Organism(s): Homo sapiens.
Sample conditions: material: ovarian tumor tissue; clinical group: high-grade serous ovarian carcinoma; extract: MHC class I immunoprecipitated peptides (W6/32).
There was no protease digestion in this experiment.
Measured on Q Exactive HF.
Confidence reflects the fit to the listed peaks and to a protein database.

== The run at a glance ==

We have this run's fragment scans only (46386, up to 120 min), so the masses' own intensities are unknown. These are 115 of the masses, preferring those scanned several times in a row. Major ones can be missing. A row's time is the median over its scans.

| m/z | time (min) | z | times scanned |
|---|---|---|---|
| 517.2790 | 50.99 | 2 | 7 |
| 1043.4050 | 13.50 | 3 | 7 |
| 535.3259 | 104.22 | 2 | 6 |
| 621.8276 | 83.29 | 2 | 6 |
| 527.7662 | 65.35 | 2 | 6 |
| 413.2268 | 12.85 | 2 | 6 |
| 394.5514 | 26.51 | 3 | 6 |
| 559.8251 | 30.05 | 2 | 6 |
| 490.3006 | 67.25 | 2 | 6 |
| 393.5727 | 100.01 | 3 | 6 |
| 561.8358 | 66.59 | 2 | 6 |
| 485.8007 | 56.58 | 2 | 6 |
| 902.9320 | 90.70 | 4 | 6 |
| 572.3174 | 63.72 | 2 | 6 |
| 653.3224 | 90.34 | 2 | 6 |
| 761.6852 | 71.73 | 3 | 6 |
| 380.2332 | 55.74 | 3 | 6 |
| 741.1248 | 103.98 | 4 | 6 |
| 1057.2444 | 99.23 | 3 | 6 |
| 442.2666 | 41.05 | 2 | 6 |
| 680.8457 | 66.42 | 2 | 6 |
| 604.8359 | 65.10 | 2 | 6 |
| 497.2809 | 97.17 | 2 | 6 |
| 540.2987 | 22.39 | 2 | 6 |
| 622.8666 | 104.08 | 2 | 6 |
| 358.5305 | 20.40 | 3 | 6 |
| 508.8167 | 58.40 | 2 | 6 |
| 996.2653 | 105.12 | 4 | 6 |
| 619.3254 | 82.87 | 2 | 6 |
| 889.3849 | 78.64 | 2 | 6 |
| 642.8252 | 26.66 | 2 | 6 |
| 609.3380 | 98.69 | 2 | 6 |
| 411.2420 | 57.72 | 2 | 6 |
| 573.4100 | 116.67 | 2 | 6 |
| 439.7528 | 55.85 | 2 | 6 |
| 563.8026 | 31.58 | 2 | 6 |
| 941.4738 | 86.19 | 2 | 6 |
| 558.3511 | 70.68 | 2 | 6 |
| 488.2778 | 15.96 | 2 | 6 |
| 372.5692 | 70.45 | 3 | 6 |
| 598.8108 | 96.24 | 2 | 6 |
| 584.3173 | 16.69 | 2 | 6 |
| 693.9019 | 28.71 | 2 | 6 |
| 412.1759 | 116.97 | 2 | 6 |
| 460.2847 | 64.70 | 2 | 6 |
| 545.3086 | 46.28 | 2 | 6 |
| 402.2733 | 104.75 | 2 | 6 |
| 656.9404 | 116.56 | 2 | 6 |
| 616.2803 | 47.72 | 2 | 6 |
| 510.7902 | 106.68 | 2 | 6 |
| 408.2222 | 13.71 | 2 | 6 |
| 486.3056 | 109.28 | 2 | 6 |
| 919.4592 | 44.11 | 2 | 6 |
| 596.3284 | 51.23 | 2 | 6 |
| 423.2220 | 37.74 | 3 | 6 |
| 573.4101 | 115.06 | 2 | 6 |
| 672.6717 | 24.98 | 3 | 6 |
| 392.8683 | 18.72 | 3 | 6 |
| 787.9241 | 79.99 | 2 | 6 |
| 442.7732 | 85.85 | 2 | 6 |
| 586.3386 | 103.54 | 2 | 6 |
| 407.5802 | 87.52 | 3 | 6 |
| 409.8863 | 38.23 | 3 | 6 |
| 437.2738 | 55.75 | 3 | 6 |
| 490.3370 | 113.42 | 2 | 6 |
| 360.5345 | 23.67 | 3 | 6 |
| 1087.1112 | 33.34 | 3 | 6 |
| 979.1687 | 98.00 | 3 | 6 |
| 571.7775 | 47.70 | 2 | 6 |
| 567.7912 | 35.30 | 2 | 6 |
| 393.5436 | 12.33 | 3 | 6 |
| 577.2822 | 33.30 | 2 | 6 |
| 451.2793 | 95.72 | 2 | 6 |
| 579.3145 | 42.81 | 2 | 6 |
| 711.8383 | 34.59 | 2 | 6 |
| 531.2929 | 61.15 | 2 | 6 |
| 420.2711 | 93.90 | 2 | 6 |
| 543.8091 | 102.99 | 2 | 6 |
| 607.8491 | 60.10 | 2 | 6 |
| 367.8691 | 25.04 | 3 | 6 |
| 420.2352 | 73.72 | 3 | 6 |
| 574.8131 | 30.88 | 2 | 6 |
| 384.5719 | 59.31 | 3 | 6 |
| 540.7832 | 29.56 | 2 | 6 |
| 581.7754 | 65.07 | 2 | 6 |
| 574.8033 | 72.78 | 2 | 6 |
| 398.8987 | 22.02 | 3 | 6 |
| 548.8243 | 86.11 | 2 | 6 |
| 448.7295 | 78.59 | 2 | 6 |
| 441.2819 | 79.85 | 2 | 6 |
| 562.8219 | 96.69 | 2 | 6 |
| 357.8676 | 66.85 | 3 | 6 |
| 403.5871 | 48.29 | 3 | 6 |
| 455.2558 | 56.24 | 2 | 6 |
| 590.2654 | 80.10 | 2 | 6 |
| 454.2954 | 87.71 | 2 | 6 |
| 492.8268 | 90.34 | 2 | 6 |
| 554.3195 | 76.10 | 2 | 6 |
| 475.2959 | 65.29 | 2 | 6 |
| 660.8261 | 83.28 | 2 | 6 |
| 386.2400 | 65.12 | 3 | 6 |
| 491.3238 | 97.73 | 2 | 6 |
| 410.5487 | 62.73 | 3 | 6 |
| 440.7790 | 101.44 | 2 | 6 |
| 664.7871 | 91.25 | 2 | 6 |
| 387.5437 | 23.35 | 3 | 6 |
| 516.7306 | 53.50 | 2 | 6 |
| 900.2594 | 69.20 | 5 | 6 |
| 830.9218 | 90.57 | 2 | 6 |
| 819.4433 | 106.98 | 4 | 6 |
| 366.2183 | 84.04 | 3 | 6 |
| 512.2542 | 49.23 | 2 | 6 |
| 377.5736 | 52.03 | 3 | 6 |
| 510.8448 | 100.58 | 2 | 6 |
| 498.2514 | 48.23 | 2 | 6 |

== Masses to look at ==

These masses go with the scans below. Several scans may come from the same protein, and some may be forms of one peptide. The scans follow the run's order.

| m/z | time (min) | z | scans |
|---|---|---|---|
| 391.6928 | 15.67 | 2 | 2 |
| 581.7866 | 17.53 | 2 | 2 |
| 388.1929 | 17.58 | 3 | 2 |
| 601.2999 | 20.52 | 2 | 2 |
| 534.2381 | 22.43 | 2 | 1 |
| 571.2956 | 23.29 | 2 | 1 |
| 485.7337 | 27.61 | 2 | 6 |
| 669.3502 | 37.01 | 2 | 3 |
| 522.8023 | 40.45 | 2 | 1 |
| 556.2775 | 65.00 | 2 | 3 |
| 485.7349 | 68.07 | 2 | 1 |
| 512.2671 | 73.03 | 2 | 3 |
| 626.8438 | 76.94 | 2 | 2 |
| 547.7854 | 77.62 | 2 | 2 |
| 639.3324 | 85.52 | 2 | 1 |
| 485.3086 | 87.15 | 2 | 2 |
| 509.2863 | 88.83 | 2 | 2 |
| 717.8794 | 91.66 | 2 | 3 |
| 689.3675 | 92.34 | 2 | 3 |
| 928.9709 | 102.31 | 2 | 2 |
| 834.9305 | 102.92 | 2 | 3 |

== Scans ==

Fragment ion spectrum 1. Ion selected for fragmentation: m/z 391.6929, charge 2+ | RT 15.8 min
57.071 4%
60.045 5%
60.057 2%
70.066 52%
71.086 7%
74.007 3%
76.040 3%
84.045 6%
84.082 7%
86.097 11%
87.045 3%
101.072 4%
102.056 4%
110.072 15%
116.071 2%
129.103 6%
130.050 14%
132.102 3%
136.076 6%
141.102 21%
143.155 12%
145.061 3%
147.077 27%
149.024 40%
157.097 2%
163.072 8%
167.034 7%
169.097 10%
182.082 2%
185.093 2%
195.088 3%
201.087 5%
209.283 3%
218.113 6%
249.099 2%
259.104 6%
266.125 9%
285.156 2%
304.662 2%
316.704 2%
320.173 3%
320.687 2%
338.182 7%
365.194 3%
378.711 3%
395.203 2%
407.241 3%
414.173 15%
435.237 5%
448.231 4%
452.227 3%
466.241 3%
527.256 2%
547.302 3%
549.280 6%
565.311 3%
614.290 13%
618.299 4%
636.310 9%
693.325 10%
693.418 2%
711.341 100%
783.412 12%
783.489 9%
Rank 1: APSIHGGSG (prob. 99%)
Marked peaks: immonium S = 60.045; immonium P = 70.066; y1 = 76.040; immonium L/I = 86.097; immonium H = 110.072; a2 = 141.102; y2-H2O = 145.061; internal PS-CO = 157.097; y2 = 163.072; b2 = 169.097; internal PS = 185.093; internal HG = 195.088; y4-H2O = 259.104; internal SIH-H2O = 320.173; internal SIH = 338.182; internal IHGG = 365.194; internal SIHG = 395.203; y5 = 414.173; internal PSIH = 435.237; y6 = 527.256; internal PSIHGG = 549.280; y7 = 614.290; y8 = 711.341

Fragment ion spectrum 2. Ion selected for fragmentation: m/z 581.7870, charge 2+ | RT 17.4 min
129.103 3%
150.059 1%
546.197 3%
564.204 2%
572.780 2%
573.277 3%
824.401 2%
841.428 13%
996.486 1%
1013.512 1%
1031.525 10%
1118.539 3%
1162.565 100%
Rank 1: GPSTRRADTAM (prob. 60%)
Marked peaks: y1 = 150.059; parent-H2O^2+ = 572.780; parent-NH3^2+ = 573.277; b8-NH3 = 824.401; b8 = 841.428; b10-NH3 = 996.486; b10 = 1013.512; parent = 1162.565

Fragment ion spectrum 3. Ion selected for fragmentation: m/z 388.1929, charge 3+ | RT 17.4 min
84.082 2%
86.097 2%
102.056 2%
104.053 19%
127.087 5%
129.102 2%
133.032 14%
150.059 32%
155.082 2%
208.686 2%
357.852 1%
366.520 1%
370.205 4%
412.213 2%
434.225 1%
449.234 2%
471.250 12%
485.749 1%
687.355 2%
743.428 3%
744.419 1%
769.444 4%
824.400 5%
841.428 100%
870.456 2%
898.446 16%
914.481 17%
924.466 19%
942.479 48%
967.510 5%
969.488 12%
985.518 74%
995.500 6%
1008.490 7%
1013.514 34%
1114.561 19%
Rank 1: GPSTRRADTAM (prob. 90%)
Marked peaks: immonium M = 104.053; a2 = 127.087; y1 = 150.059; b2 = 155.082; b8-H2O^2+ = 412.213; b8-NH3 = 824.400; b8 = 841.428; a9 = 914.481; b9-H2O = 924.466; b9 = 942.479; a10 = 985.518; b10-H2O = 995.500; y9 = 1008.490; b10 = 1013.514

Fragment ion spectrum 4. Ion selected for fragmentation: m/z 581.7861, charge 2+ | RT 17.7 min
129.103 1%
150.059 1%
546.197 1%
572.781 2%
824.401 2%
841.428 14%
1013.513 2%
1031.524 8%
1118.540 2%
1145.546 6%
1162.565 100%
The same neutral mass as scan 3, at another charge and at about the same time. The peaks in common include that scan's b8, b10 and y1.
Rank 1: GPSTRRADTAM (prob. 60%)
Marked peaks: y1 = 150.059; parent-H2O^2+ = 572.781; b8-NH3 = 824.401; b8 = 841.428; b10 = 1013.513; parent = 1162.565

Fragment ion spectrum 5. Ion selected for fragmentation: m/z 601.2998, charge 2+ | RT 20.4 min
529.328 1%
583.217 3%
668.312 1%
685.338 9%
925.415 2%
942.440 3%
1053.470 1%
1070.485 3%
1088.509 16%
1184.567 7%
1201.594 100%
Rank 1: RQREDQEQL (prob. 90%)
Marked peaks: b5-NH3 = 668.312; b5 = 685.338; b7-NH3 = 925.415; b7 = 942.440; b8-NH3 = 1053.470; b8 = 1070.485; parent = 1201.594

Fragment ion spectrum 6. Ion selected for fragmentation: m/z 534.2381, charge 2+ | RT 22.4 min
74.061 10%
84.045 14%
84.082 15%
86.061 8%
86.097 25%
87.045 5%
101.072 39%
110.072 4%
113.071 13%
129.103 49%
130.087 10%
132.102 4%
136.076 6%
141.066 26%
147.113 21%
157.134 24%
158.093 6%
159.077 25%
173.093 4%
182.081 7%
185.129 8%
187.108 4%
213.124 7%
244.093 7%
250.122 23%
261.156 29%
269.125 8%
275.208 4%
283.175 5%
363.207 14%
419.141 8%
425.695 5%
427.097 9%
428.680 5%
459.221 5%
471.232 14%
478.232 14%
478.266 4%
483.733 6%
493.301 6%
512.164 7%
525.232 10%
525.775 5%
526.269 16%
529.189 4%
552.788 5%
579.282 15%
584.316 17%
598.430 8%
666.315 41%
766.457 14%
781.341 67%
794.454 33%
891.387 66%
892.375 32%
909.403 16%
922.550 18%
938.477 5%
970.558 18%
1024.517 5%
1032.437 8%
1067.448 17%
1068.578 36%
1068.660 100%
Rank 1: GTQDSTDICK (prob. 99%)
Marked peaks: immonium T = 74.061; immonium Q-NH3 = 84.045; immonium K-NH3 = 84.082; immonium L/I = 86.097; immonium Q = 101.072; y1-H2O = 129.103; y1-NH3 = 130.087; b2-H2O = 141.066; y1 = 147.113; b2 = 159.077; y2 = 250.122; b3-H2O = 269.125; y3 = 363.207; internal DSTD = 419.141; y4 = 478.232; parent-H2O^2+ = 525.232; y5 = 579.282; y6 = 666.315; y7 = 781.341; y8-H2O = 891.387; y8-NH3 = 892.375; y8 = 909.403

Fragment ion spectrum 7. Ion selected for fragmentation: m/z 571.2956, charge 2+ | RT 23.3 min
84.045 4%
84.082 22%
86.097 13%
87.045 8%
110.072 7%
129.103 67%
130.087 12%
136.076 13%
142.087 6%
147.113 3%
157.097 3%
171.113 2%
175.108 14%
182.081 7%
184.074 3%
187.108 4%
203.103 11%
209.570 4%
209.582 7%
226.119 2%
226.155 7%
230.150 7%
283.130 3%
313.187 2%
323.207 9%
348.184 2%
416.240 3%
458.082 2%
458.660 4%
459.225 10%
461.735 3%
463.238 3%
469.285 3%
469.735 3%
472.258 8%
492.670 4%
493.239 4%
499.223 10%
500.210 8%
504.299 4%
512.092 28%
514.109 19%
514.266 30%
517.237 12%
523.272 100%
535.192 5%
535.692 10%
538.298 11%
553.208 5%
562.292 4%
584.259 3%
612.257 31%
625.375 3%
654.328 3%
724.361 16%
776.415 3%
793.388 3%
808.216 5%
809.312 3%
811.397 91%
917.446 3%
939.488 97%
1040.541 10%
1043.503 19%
Rank 1: TTKSADRVTY (prob. 99%)
Marked peaks: immonium K-NH3 = 84.082; immonium Y = 136.076; a2 = 175.108; y1 = 182.081; b2 = 203.103; y2 = 283.130; b3-H2O = 313.187; y8-NH3^2+ = 461.735; y4 = 538.298; parent-H2O^2+ = 562.292; y6 = 724.361; y7-H2O = 793.388; y7 = 811.397; y8 = 939.488; y9 = 1040.541

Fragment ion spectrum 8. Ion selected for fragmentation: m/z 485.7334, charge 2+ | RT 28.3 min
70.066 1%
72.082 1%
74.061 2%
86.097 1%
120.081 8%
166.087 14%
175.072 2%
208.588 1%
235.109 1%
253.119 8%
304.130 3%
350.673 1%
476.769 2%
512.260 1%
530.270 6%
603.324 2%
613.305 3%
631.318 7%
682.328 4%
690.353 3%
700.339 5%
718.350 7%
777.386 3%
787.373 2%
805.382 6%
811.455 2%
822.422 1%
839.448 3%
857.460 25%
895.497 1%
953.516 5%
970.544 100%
Rank 1: RQSSATSSF (prob. 99%)
Marked peaks: immonium T = 74.061; immonium F = 120.081; y1 = 166.087; y2-H2O = 235.109; y2 = 253.119; b7-H2O^2+ = 350.673; b5-H2O = 512.260; b5 = 530.270; a6 = 603.324; b6-H2O = 613.305; b6 = 631.318; a7 = 690.353; b7-H2O = 700.339; b7 = 718.350; a8 = 777.386; b8-H2O = 787.373; b8 = 805.382

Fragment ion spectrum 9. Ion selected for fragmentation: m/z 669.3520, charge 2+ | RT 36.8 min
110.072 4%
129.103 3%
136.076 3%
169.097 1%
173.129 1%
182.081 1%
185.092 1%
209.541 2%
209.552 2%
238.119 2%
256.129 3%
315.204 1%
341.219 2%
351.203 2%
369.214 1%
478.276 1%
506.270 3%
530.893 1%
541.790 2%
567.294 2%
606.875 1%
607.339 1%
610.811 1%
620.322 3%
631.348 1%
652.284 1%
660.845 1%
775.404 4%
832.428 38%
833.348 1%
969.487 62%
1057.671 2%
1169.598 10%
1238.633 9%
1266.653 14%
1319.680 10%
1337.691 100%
Compared with scan 1, this peptide measures about 555.32 Da heavier. The peaks in common include scan 1's b2. Shifted by that mass: that scan's y1 to 631.348 (y7 here), y5 to 969.487 (y11 here), y7 to 1169.598 (y13 here), y8 to 1266.653 (y14 here).
Rank 1: APSIHGGSGGRGVSV (prob. 99%)
Marked peaks: immonium H = 110.072; b2 = 169.097; internal PS = 185.092; b3-H2O = 238.119; b3 = 256.129; a4 = 341.219; b4-H2O = 351.203; b4 = 369.214; a5 = 478.276; b5 = 506.270; y12^2+ = 541.790; b13^2+ = 567.294; b14^2+ = 610.811; b7 = 620.322; y7 = 631.348; parent-NH3^2+ = 660.845; y9 = 775.404; y10 = 832.428; y11 = 969.487; y13 = 1169.598; y14 = 1266.653; parent = 1337.691

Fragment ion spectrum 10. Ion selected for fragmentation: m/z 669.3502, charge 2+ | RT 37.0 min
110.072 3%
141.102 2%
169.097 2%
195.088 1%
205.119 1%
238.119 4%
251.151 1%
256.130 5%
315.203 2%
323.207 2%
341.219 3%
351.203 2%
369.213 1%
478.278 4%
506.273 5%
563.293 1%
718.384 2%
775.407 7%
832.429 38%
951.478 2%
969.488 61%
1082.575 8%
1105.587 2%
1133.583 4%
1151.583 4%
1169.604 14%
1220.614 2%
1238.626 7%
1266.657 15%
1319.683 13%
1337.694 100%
The same precursor as scan 9 and at about the same time. The peaks in common include that scan's b3, b4, b5, y9, y10, y11, y13 and y14.
Rank 1: APSIHGGSGGRGVSV (prob. 99%)
Marked peaks: immonium H = 110.072; a2 = 141.102; b2 = 169.097; internal HG = 195.088; y2 = 205.119; b3-H2O = 238.119; internal IH = 251.151; b3 = 256.130; a4 = 341.219; b4-H2O = 351.203; b4 = 369.213; a5 = 478.278; b5 = 506.273; b6 = 563.293; y8 = 718.384; y9 = 775.407; y10 = 832.429; y11-H2O = 951.478; y11 = 969.488; y12 = 1082.575; a13 = 1105.587; b13 = 1133.583; y13 = 1169.604; b14 = 1220.614; y14 = 1266.657; parent = 1337.694

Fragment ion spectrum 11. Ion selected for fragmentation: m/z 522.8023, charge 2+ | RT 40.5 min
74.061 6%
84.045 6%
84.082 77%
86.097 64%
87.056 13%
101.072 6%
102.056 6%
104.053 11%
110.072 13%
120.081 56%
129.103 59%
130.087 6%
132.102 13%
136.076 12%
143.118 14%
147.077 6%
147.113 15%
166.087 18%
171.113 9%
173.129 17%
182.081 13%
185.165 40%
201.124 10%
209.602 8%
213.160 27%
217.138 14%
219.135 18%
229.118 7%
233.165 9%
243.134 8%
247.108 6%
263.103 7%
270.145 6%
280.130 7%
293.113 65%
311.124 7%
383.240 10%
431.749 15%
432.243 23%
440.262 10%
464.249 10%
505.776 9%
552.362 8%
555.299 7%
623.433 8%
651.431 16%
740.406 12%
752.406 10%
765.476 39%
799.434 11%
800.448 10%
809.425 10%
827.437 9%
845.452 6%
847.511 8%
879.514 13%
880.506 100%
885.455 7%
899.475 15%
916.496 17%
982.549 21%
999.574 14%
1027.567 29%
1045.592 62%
Rank 1: KPRVAVNNF (prob. 99%)
Marked peaks: immonium K-NH3 = 84.082; immonium N = 87.056; immonium F = 120.081; y1 = 166.087; y2-NH3 = 263.103; y2 = 280.130; b7^2+ = 383.240; b8-NH3^2+ = 431.749; b8^2+ = 440.262; b5 = 552.362; a6 = 623.433; b6 = 651.431; b7 = 765.476; b8 = 879.514; y8-NH3 = 899.475; y8 = 916.496

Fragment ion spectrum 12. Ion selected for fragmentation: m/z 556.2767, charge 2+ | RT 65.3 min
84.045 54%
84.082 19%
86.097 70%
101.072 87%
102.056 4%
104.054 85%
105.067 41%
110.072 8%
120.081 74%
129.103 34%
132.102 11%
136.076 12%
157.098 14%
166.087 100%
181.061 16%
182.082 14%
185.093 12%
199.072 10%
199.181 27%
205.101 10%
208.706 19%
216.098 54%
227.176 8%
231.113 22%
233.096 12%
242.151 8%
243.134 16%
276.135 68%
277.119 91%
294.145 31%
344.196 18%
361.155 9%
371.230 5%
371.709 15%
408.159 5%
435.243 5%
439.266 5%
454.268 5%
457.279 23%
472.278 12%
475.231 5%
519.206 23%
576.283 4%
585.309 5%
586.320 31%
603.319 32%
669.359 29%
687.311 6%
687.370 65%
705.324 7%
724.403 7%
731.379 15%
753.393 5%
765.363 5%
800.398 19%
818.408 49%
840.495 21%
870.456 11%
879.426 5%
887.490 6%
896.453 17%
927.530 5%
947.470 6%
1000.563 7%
Rank 1: SQKIETMQF (prob. 99%)
Marked peaks: immonium E-H2O = 84.045; immonium K-NH3 = 84.082; immonium L/I = 86.097; immonium Q = 101.072; immonium E = 102.056; immonium M = 104.054; immonium F = 120.081; y1 = 166.087; b2-NH3 = 199.072; internal TM-CO = 205.101; b2 = 216.098; internal TM = 233.096; internal IE = 243.134; y2-H2O = 276.135; y2-NH3 = 277.119; y2 = 294.145; b3 = 344.196; internal TMQ = 361.155; internal KIE = 371.230; y3-NH3 = 408.159; b4-H2O = 439.266; b4 = 457.279; internal KIET = 472.278; b5 = 586.320; b6-H2O = 669.359; b6 = 687.370; b7-H2O = 800.398; b7 = 818.408; y7-NH3 = 879.426; y7 = 896.453

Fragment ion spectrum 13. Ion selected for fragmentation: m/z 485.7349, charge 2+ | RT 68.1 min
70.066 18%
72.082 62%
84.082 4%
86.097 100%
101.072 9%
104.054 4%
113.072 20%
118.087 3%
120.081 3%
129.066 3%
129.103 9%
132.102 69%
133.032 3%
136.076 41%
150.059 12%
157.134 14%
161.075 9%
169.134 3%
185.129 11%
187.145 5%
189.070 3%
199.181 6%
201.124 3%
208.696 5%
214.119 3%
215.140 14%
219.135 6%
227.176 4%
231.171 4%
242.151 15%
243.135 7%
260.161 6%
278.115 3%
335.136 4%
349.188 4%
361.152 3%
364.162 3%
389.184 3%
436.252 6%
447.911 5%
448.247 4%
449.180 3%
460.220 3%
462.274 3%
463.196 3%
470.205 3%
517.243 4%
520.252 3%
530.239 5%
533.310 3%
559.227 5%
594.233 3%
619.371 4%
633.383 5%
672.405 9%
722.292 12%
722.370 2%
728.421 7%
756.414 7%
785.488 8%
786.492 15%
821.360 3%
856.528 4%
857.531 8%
Rank 1: GAYGGGYGGVL (prob. 90%)
Marked peaks: immonium V = 72.082; immonium L/I = 86.097; a2 = 101.072; b2 = 129.066; y1 = 132.102; immonium Y = 136.076; internal GGV = 214.119; y2 = 231.171; internal YGG = 278.115; internal YGGG = 335.136; b6 = 463.196; b9-H2O = 722.292; b10-H2O = 821.360

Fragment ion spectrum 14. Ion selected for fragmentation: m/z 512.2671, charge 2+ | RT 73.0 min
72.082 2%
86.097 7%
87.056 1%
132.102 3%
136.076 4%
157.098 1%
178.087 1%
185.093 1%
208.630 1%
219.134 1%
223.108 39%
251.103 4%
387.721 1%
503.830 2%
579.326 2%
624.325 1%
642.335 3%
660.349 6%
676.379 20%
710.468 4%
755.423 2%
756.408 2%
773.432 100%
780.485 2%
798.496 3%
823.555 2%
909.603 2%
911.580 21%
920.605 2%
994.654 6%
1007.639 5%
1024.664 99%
Rank 1: SYPPRGFSL (prob. 95%)
Marked peaks: immonium L/I = 86.097; y1 = 132.102; immonium Y = 136.076; y2 = 219.134; a2 = 223.108; b2 = 251.103; y5 = 579.326; internal PPRGFS = 642.335; y6 = 676.379; y7-H2O = 755.423; y7-NH3 = 756.408; y7 = 773.432

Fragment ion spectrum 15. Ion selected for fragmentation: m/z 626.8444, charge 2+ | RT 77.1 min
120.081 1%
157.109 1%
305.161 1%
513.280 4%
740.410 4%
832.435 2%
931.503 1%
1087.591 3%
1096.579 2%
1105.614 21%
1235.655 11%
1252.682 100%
Rank 1: RQIDATFVRF (prob. 90%)
Marked peaks: immonium F = 120.081; y2-NH3 = 305.161; b4 = 513.280; y6 = 740.410; b7 = 832.435; b8 = 931.503; y9 = 1096.579; parent = 1252.682

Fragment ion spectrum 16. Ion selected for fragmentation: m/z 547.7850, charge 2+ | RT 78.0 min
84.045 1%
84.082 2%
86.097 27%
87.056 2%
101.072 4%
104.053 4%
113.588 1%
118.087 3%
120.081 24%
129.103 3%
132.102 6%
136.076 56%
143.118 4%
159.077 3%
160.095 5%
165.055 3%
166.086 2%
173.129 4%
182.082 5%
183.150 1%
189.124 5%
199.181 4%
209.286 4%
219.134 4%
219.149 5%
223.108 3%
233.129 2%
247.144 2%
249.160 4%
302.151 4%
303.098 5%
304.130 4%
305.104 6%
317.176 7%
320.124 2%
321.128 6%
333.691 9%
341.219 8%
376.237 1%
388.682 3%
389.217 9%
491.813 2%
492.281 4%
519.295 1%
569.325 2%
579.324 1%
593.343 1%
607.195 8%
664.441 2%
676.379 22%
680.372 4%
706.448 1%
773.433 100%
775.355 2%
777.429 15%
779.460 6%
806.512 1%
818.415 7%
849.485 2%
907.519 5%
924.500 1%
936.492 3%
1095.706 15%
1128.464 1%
Relative to scan 14, the neutral mass is about 71.04 Da heavier. Recurring here: scan 14's y1, y2, y5, y6 and y7.
Rank 1: ASYPPRGFSL (prob. 99%)
Marked peaks: immonium L/I = 86.097; immonium F = 120.081; y1 = 132.102; immonium Y = 136.076; b2 = 159.077; y2 = 219.134; b3-H2O = 304.130; y5 = 579.324; y6 = 676.379; y7 = 773.433; y8 = 936.492

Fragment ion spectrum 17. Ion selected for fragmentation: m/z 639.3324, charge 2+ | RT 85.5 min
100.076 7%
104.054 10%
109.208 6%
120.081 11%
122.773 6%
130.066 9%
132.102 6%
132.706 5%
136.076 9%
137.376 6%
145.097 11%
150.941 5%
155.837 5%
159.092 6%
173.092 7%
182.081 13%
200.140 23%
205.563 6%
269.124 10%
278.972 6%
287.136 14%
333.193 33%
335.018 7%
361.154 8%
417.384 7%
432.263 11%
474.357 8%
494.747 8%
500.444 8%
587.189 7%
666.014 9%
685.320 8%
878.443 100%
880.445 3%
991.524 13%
Rank 1: ATNICETIVWK (prob. 99%)
Marked peaks: a2 = 145.097; immonium W = 159.092; b2 = 173.092; b3-H2O = 269.124; b3 = 287.136; y2 = 333.193; y3 = 432.263; y7 = 878.443; y8 = 991.524

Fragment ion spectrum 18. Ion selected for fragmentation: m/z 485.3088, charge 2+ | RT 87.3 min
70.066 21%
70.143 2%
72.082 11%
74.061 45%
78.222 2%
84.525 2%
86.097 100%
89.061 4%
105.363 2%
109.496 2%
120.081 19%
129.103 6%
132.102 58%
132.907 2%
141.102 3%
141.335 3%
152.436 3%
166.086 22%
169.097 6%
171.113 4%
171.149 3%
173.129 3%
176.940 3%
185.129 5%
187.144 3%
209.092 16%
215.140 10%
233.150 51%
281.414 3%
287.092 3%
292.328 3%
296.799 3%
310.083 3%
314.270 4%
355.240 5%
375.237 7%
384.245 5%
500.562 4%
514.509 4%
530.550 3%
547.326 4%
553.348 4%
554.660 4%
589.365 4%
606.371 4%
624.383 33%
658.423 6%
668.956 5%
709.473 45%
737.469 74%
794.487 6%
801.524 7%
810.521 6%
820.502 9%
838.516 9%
Rank 1: APVRISITL (prob. 70%)
Marked peaks: immonium P = 70.066; immonium V = 72.082; immonium T = 74.061; immonium L/I = 86.097; y1 = 132.102; a2 = 141.102; b2 = 169.097; y2-H2O = 215.140; y2 = 233.150; internal PVRIS = 553.348; b6-H2O = 606.371; b6 = 624.383; a7 = 709.473; b7 = 737.469; y7 = 801.524; a8 = 810.521; b8-H2O = 820.502; b8 = 838.516

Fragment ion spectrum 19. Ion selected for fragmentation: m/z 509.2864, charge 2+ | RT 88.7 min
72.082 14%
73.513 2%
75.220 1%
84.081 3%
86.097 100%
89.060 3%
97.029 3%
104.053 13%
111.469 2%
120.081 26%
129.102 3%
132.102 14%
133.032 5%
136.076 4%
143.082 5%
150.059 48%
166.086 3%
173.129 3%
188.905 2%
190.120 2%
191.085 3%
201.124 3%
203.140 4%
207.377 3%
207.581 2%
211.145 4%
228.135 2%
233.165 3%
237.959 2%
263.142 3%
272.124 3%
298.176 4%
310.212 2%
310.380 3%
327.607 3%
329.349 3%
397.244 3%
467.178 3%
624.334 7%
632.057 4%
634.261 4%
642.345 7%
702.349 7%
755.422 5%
Rank 1: SPIVTSGLIM (prob. 98%)
Marked peaks: immonium V = 72.082; immonium L/I = 86.097; immonium M = 104.053; y1 = 150.059; internal VT-CO = 173.129; internal VT = 201.124; internal PI = 211.145; y2 = 263.142; b3 = 298.176; internal PIV = 310.212; b4 = 397.244; b7-H2O = 624.334; b7 = 642.345; b8 = 755.422

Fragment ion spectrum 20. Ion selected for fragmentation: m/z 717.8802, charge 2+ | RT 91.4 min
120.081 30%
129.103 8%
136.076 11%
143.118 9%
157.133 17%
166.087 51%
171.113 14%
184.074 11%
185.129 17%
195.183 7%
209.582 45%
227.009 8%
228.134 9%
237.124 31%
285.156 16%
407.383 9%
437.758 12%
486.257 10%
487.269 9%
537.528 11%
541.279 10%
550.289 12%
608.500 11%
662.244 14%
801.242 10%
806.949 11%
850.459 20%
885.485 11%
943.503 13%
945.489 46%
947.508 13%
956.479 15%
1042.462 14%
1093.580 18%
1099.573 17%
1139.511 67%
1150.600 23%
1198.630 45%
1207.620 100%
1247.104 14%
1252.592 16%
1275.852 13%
Rank 1: GGLGGGSVRFGPGVAF (prob. 99%)
Marked peaks: immonium F = 120.081; internal GL-CO = 143.118; y1 = 166.087; internal GL = 171.113; b3 = 228.134; y2 = 237.124; b4 = 285.156; b13-H2O^2+ = 541.279; b13^2+ = 550.289; y8 = 850.459; b11 = 945.489; y11 = 1093.580; b13 = 1099.573; y12 = 1150.600; b14 = 1198.630; y13 = 1207.620

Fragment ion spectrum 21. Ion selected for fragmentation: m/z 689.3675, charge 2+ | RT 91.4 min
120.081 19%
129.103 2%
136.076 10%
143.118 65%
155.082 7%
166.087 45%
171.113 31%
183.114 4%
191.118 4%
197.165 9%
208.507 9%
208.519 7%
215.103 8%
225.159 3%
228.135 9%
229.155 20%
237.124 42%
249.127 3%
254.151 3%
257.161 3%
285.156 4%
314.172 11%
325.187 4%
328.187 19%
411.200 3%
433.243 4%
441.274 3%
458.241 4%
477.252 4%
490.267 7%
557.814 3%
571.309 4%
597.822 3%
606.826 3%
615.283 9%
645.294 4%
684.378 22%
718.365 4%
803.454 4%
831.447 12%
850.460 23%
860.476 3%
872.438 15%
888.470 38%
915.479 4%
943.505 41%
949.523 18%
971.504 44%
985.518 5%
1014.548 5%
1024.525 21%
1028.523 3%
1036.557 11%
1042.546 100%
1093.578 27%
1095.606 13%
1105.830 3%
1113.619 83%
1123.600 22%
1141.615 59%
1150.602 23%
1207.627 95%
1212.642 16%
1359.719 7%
Relative to scan 20, the neutral mass is about 57.03 Da lighter. Shared peaks include scan 20's y1, y2, y8, y11, y12 and y13. Shifted by that mass: that scan's b3 to 171.113 (b2 here), b4 to 228.135 (b3 here), b11 to 888.470 (b10 here), b13 to 1042.546 (b12 here), b14 to 1141.615 (b13 here).
Rank 1: GLGGGSVRFGPGVAF (prob. 99%)
Marked peaks: immonium F = 120.081; a2 = 143.118; internal GP = 155.082; y1 = 166.087; b2 = 171.113; b3 = 228.135; y2 = 237.124; internal PGV = 254.151; a4 = 257.161; b4 = 285.156; internal PGVA = 325.187; b6-H2O = 411.200; y5 = 490.267; b13^2+ = 571.309; b14-H2O^2+ = 597.822; b14^2+ = 606.826; b8 = 684.378; a9 = 803.454; b9 = 831.447; y8 = 850.460; a10 = 860.476; b10 = 888.470; y9 = 949.523; b11 = 985.518; a12 = 1014.548; b12-H2O = 1024.525; y10 = 1036.557; b12 = 1042.546; y11 = 1093.578; a13 = 1113.619; b13-H2O = 1123.600; b13 = 1141.615; y12 = 1150.602; y13 = 1207.627; b14 = 1212.642

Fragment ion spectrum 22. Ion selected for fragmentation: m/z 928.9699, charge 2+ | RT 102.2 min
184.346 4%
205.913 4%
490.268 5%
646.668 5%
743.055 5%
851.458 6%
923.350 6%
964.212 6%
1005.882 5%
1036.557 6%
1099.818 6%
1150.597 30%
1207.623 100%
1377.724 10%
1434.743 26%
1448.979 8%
Compared with scan 21, this peptide measures about 479.20 Da heavier. Shared peaks include scan 21's y5, y10, y12 and y13.
Rank 1: TSSFGGLGGGSVRFGPGVAF (prob. 90%)
Marked peaks: y5 = 490.268; y10 = 1036.557; y12 = 1150.597; y13 = 1207.623; y15 = 1377.724; y16 = 1434.743

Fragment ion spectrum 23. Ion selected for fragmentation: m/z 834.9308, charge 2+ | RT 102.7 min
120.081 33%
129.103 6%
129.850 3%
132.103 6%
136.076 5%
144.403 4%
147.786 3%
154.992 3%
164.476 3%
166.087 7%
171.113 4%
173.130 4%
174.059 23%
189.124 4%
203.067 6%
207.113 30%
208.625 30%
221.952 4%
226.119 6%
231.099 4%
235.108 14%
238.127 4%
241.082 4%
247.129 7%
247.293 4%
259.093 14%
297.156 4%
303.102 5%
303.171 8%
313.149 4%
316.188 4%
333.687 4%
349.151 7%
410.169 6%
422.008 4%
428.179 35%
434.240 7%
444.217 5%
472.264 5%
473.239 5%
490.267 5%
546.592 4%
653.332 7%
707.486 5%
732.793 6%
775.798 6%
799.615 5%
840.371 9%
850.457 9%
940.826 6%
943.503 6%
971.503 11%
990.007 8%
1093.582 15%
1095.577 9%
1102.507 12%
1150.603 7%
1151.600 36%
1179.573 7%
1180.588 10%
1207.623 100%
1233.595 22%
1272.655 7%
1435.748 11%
Compared with scan 22, the neutral mass is about 188.08 Da lighter. Shared peaks include scan 22's y5, y12 and y13.
Rank 1: SFGGLGGGSVRFGPGVAF (prob. 90%)
Marked peaks: immonium F = 120.081; y1 = 166.087; a2 = 207.113; b2 = 235.108; b4 = 349.151; y5 = 490.267; y8 = 850.457; y11 = 1093.582; y12 = 1150.603; y13 = 1207.623

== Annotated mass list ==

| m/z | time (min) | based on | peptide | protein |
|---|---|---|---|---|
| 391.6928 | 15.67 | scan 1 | APSIHGGSG | KRT19 (or a close relative) |
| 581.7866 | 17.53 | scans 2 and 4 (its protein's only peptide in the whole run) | GPSTRRADTAM (uncertain) | MUC20, if the peptide is right (rests on one peptide) |
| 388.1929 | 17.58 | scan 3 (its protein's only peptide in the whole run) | GPSTRRADTAM | MUC20 (rests on one peptide) |
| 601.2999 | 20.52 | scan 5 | RQREDQEQL | AKAP9 |
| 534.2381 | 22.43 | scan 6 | GTQDSTDICK | SNX6 |
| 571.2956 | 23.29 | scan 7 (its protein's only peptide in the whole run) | TTKSADRVTY | AKAP11 (rests on one peptide) |
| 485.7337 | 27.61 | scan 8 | RQSSATSSF | KRT19 (or a close relative) |
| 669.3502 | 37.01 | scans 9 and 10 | APSIHGGSGGRGVSV | KRT19 (or a close relative) |
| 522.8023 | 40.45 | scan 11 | KPRVAVNNF | MYO10 |
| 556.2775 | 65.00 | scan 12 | SQKIETMQF | AKAP9 |
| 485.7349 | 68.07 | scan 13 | GAYGGGYGGVL | KRT19 (or a close relative) |
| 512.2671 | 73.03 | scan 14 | SYPPRGFSL | EMILIN1 |
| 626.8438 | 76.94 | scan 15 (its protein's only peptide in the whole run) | RQIDATFVRF | PPP1R7 (rests on one peptide) |
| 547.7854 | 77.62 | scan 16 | ASYPPRGFSL | EMILIN1 |
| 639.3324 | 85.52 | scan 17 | ATNICETIVWK | SEC61A2 (or a close relative) |
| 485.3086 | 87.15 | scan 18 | APVRISITL (uncertain) | - |
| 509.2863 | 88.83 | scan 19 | SPIVTSGLIM | SEC61A2 (or a close relative) |
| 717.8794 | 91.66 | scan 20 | GGLGGGSVRFGPGVAF | KRT19 (or a close relative) |
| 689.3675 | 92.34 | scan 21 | GLGGGSVRFGPGVAF | KRT19 (or a close relative) |
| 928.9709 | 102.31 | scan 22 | TSSFGGLGGGSVRFGPGVAF | KRT19 (or a close relative) |
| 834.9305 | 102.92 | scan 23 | SFGGLGGGSVRFGPGVAF | KRT19 (or a close relative) |

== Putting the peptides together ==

- Scans 1, 8, 9, 10, 13, 20, 21, 22 and 23: 8 peptides of Keratin, type I cytoskeletal 19 (KRT19, P08727). These scans cover residues 7-31, 33-47 and 59-69 of its 400 residues.
- Scans 5 and 12: 2 peptides of A-kinase anchor protein 9 (AKAP9, Q99996). These scans cover residues 675-683 and 1618-1626 of its 3907 residues.
- Scans 14 and 16: 2 peptides of EMILIN-1 (EMILIN1, Q9Y6C2). These scans cover residues 22-31 of its 1016 residues.
- Scans 17 and 19: 2 peptides of Protein transport protein Sec61 subunit alpha isoform 2 (SEC61A2, Q9H9S3). These scans cover residues 82-91 and 184-194 of its 476 residues. Each could also come from a close relative.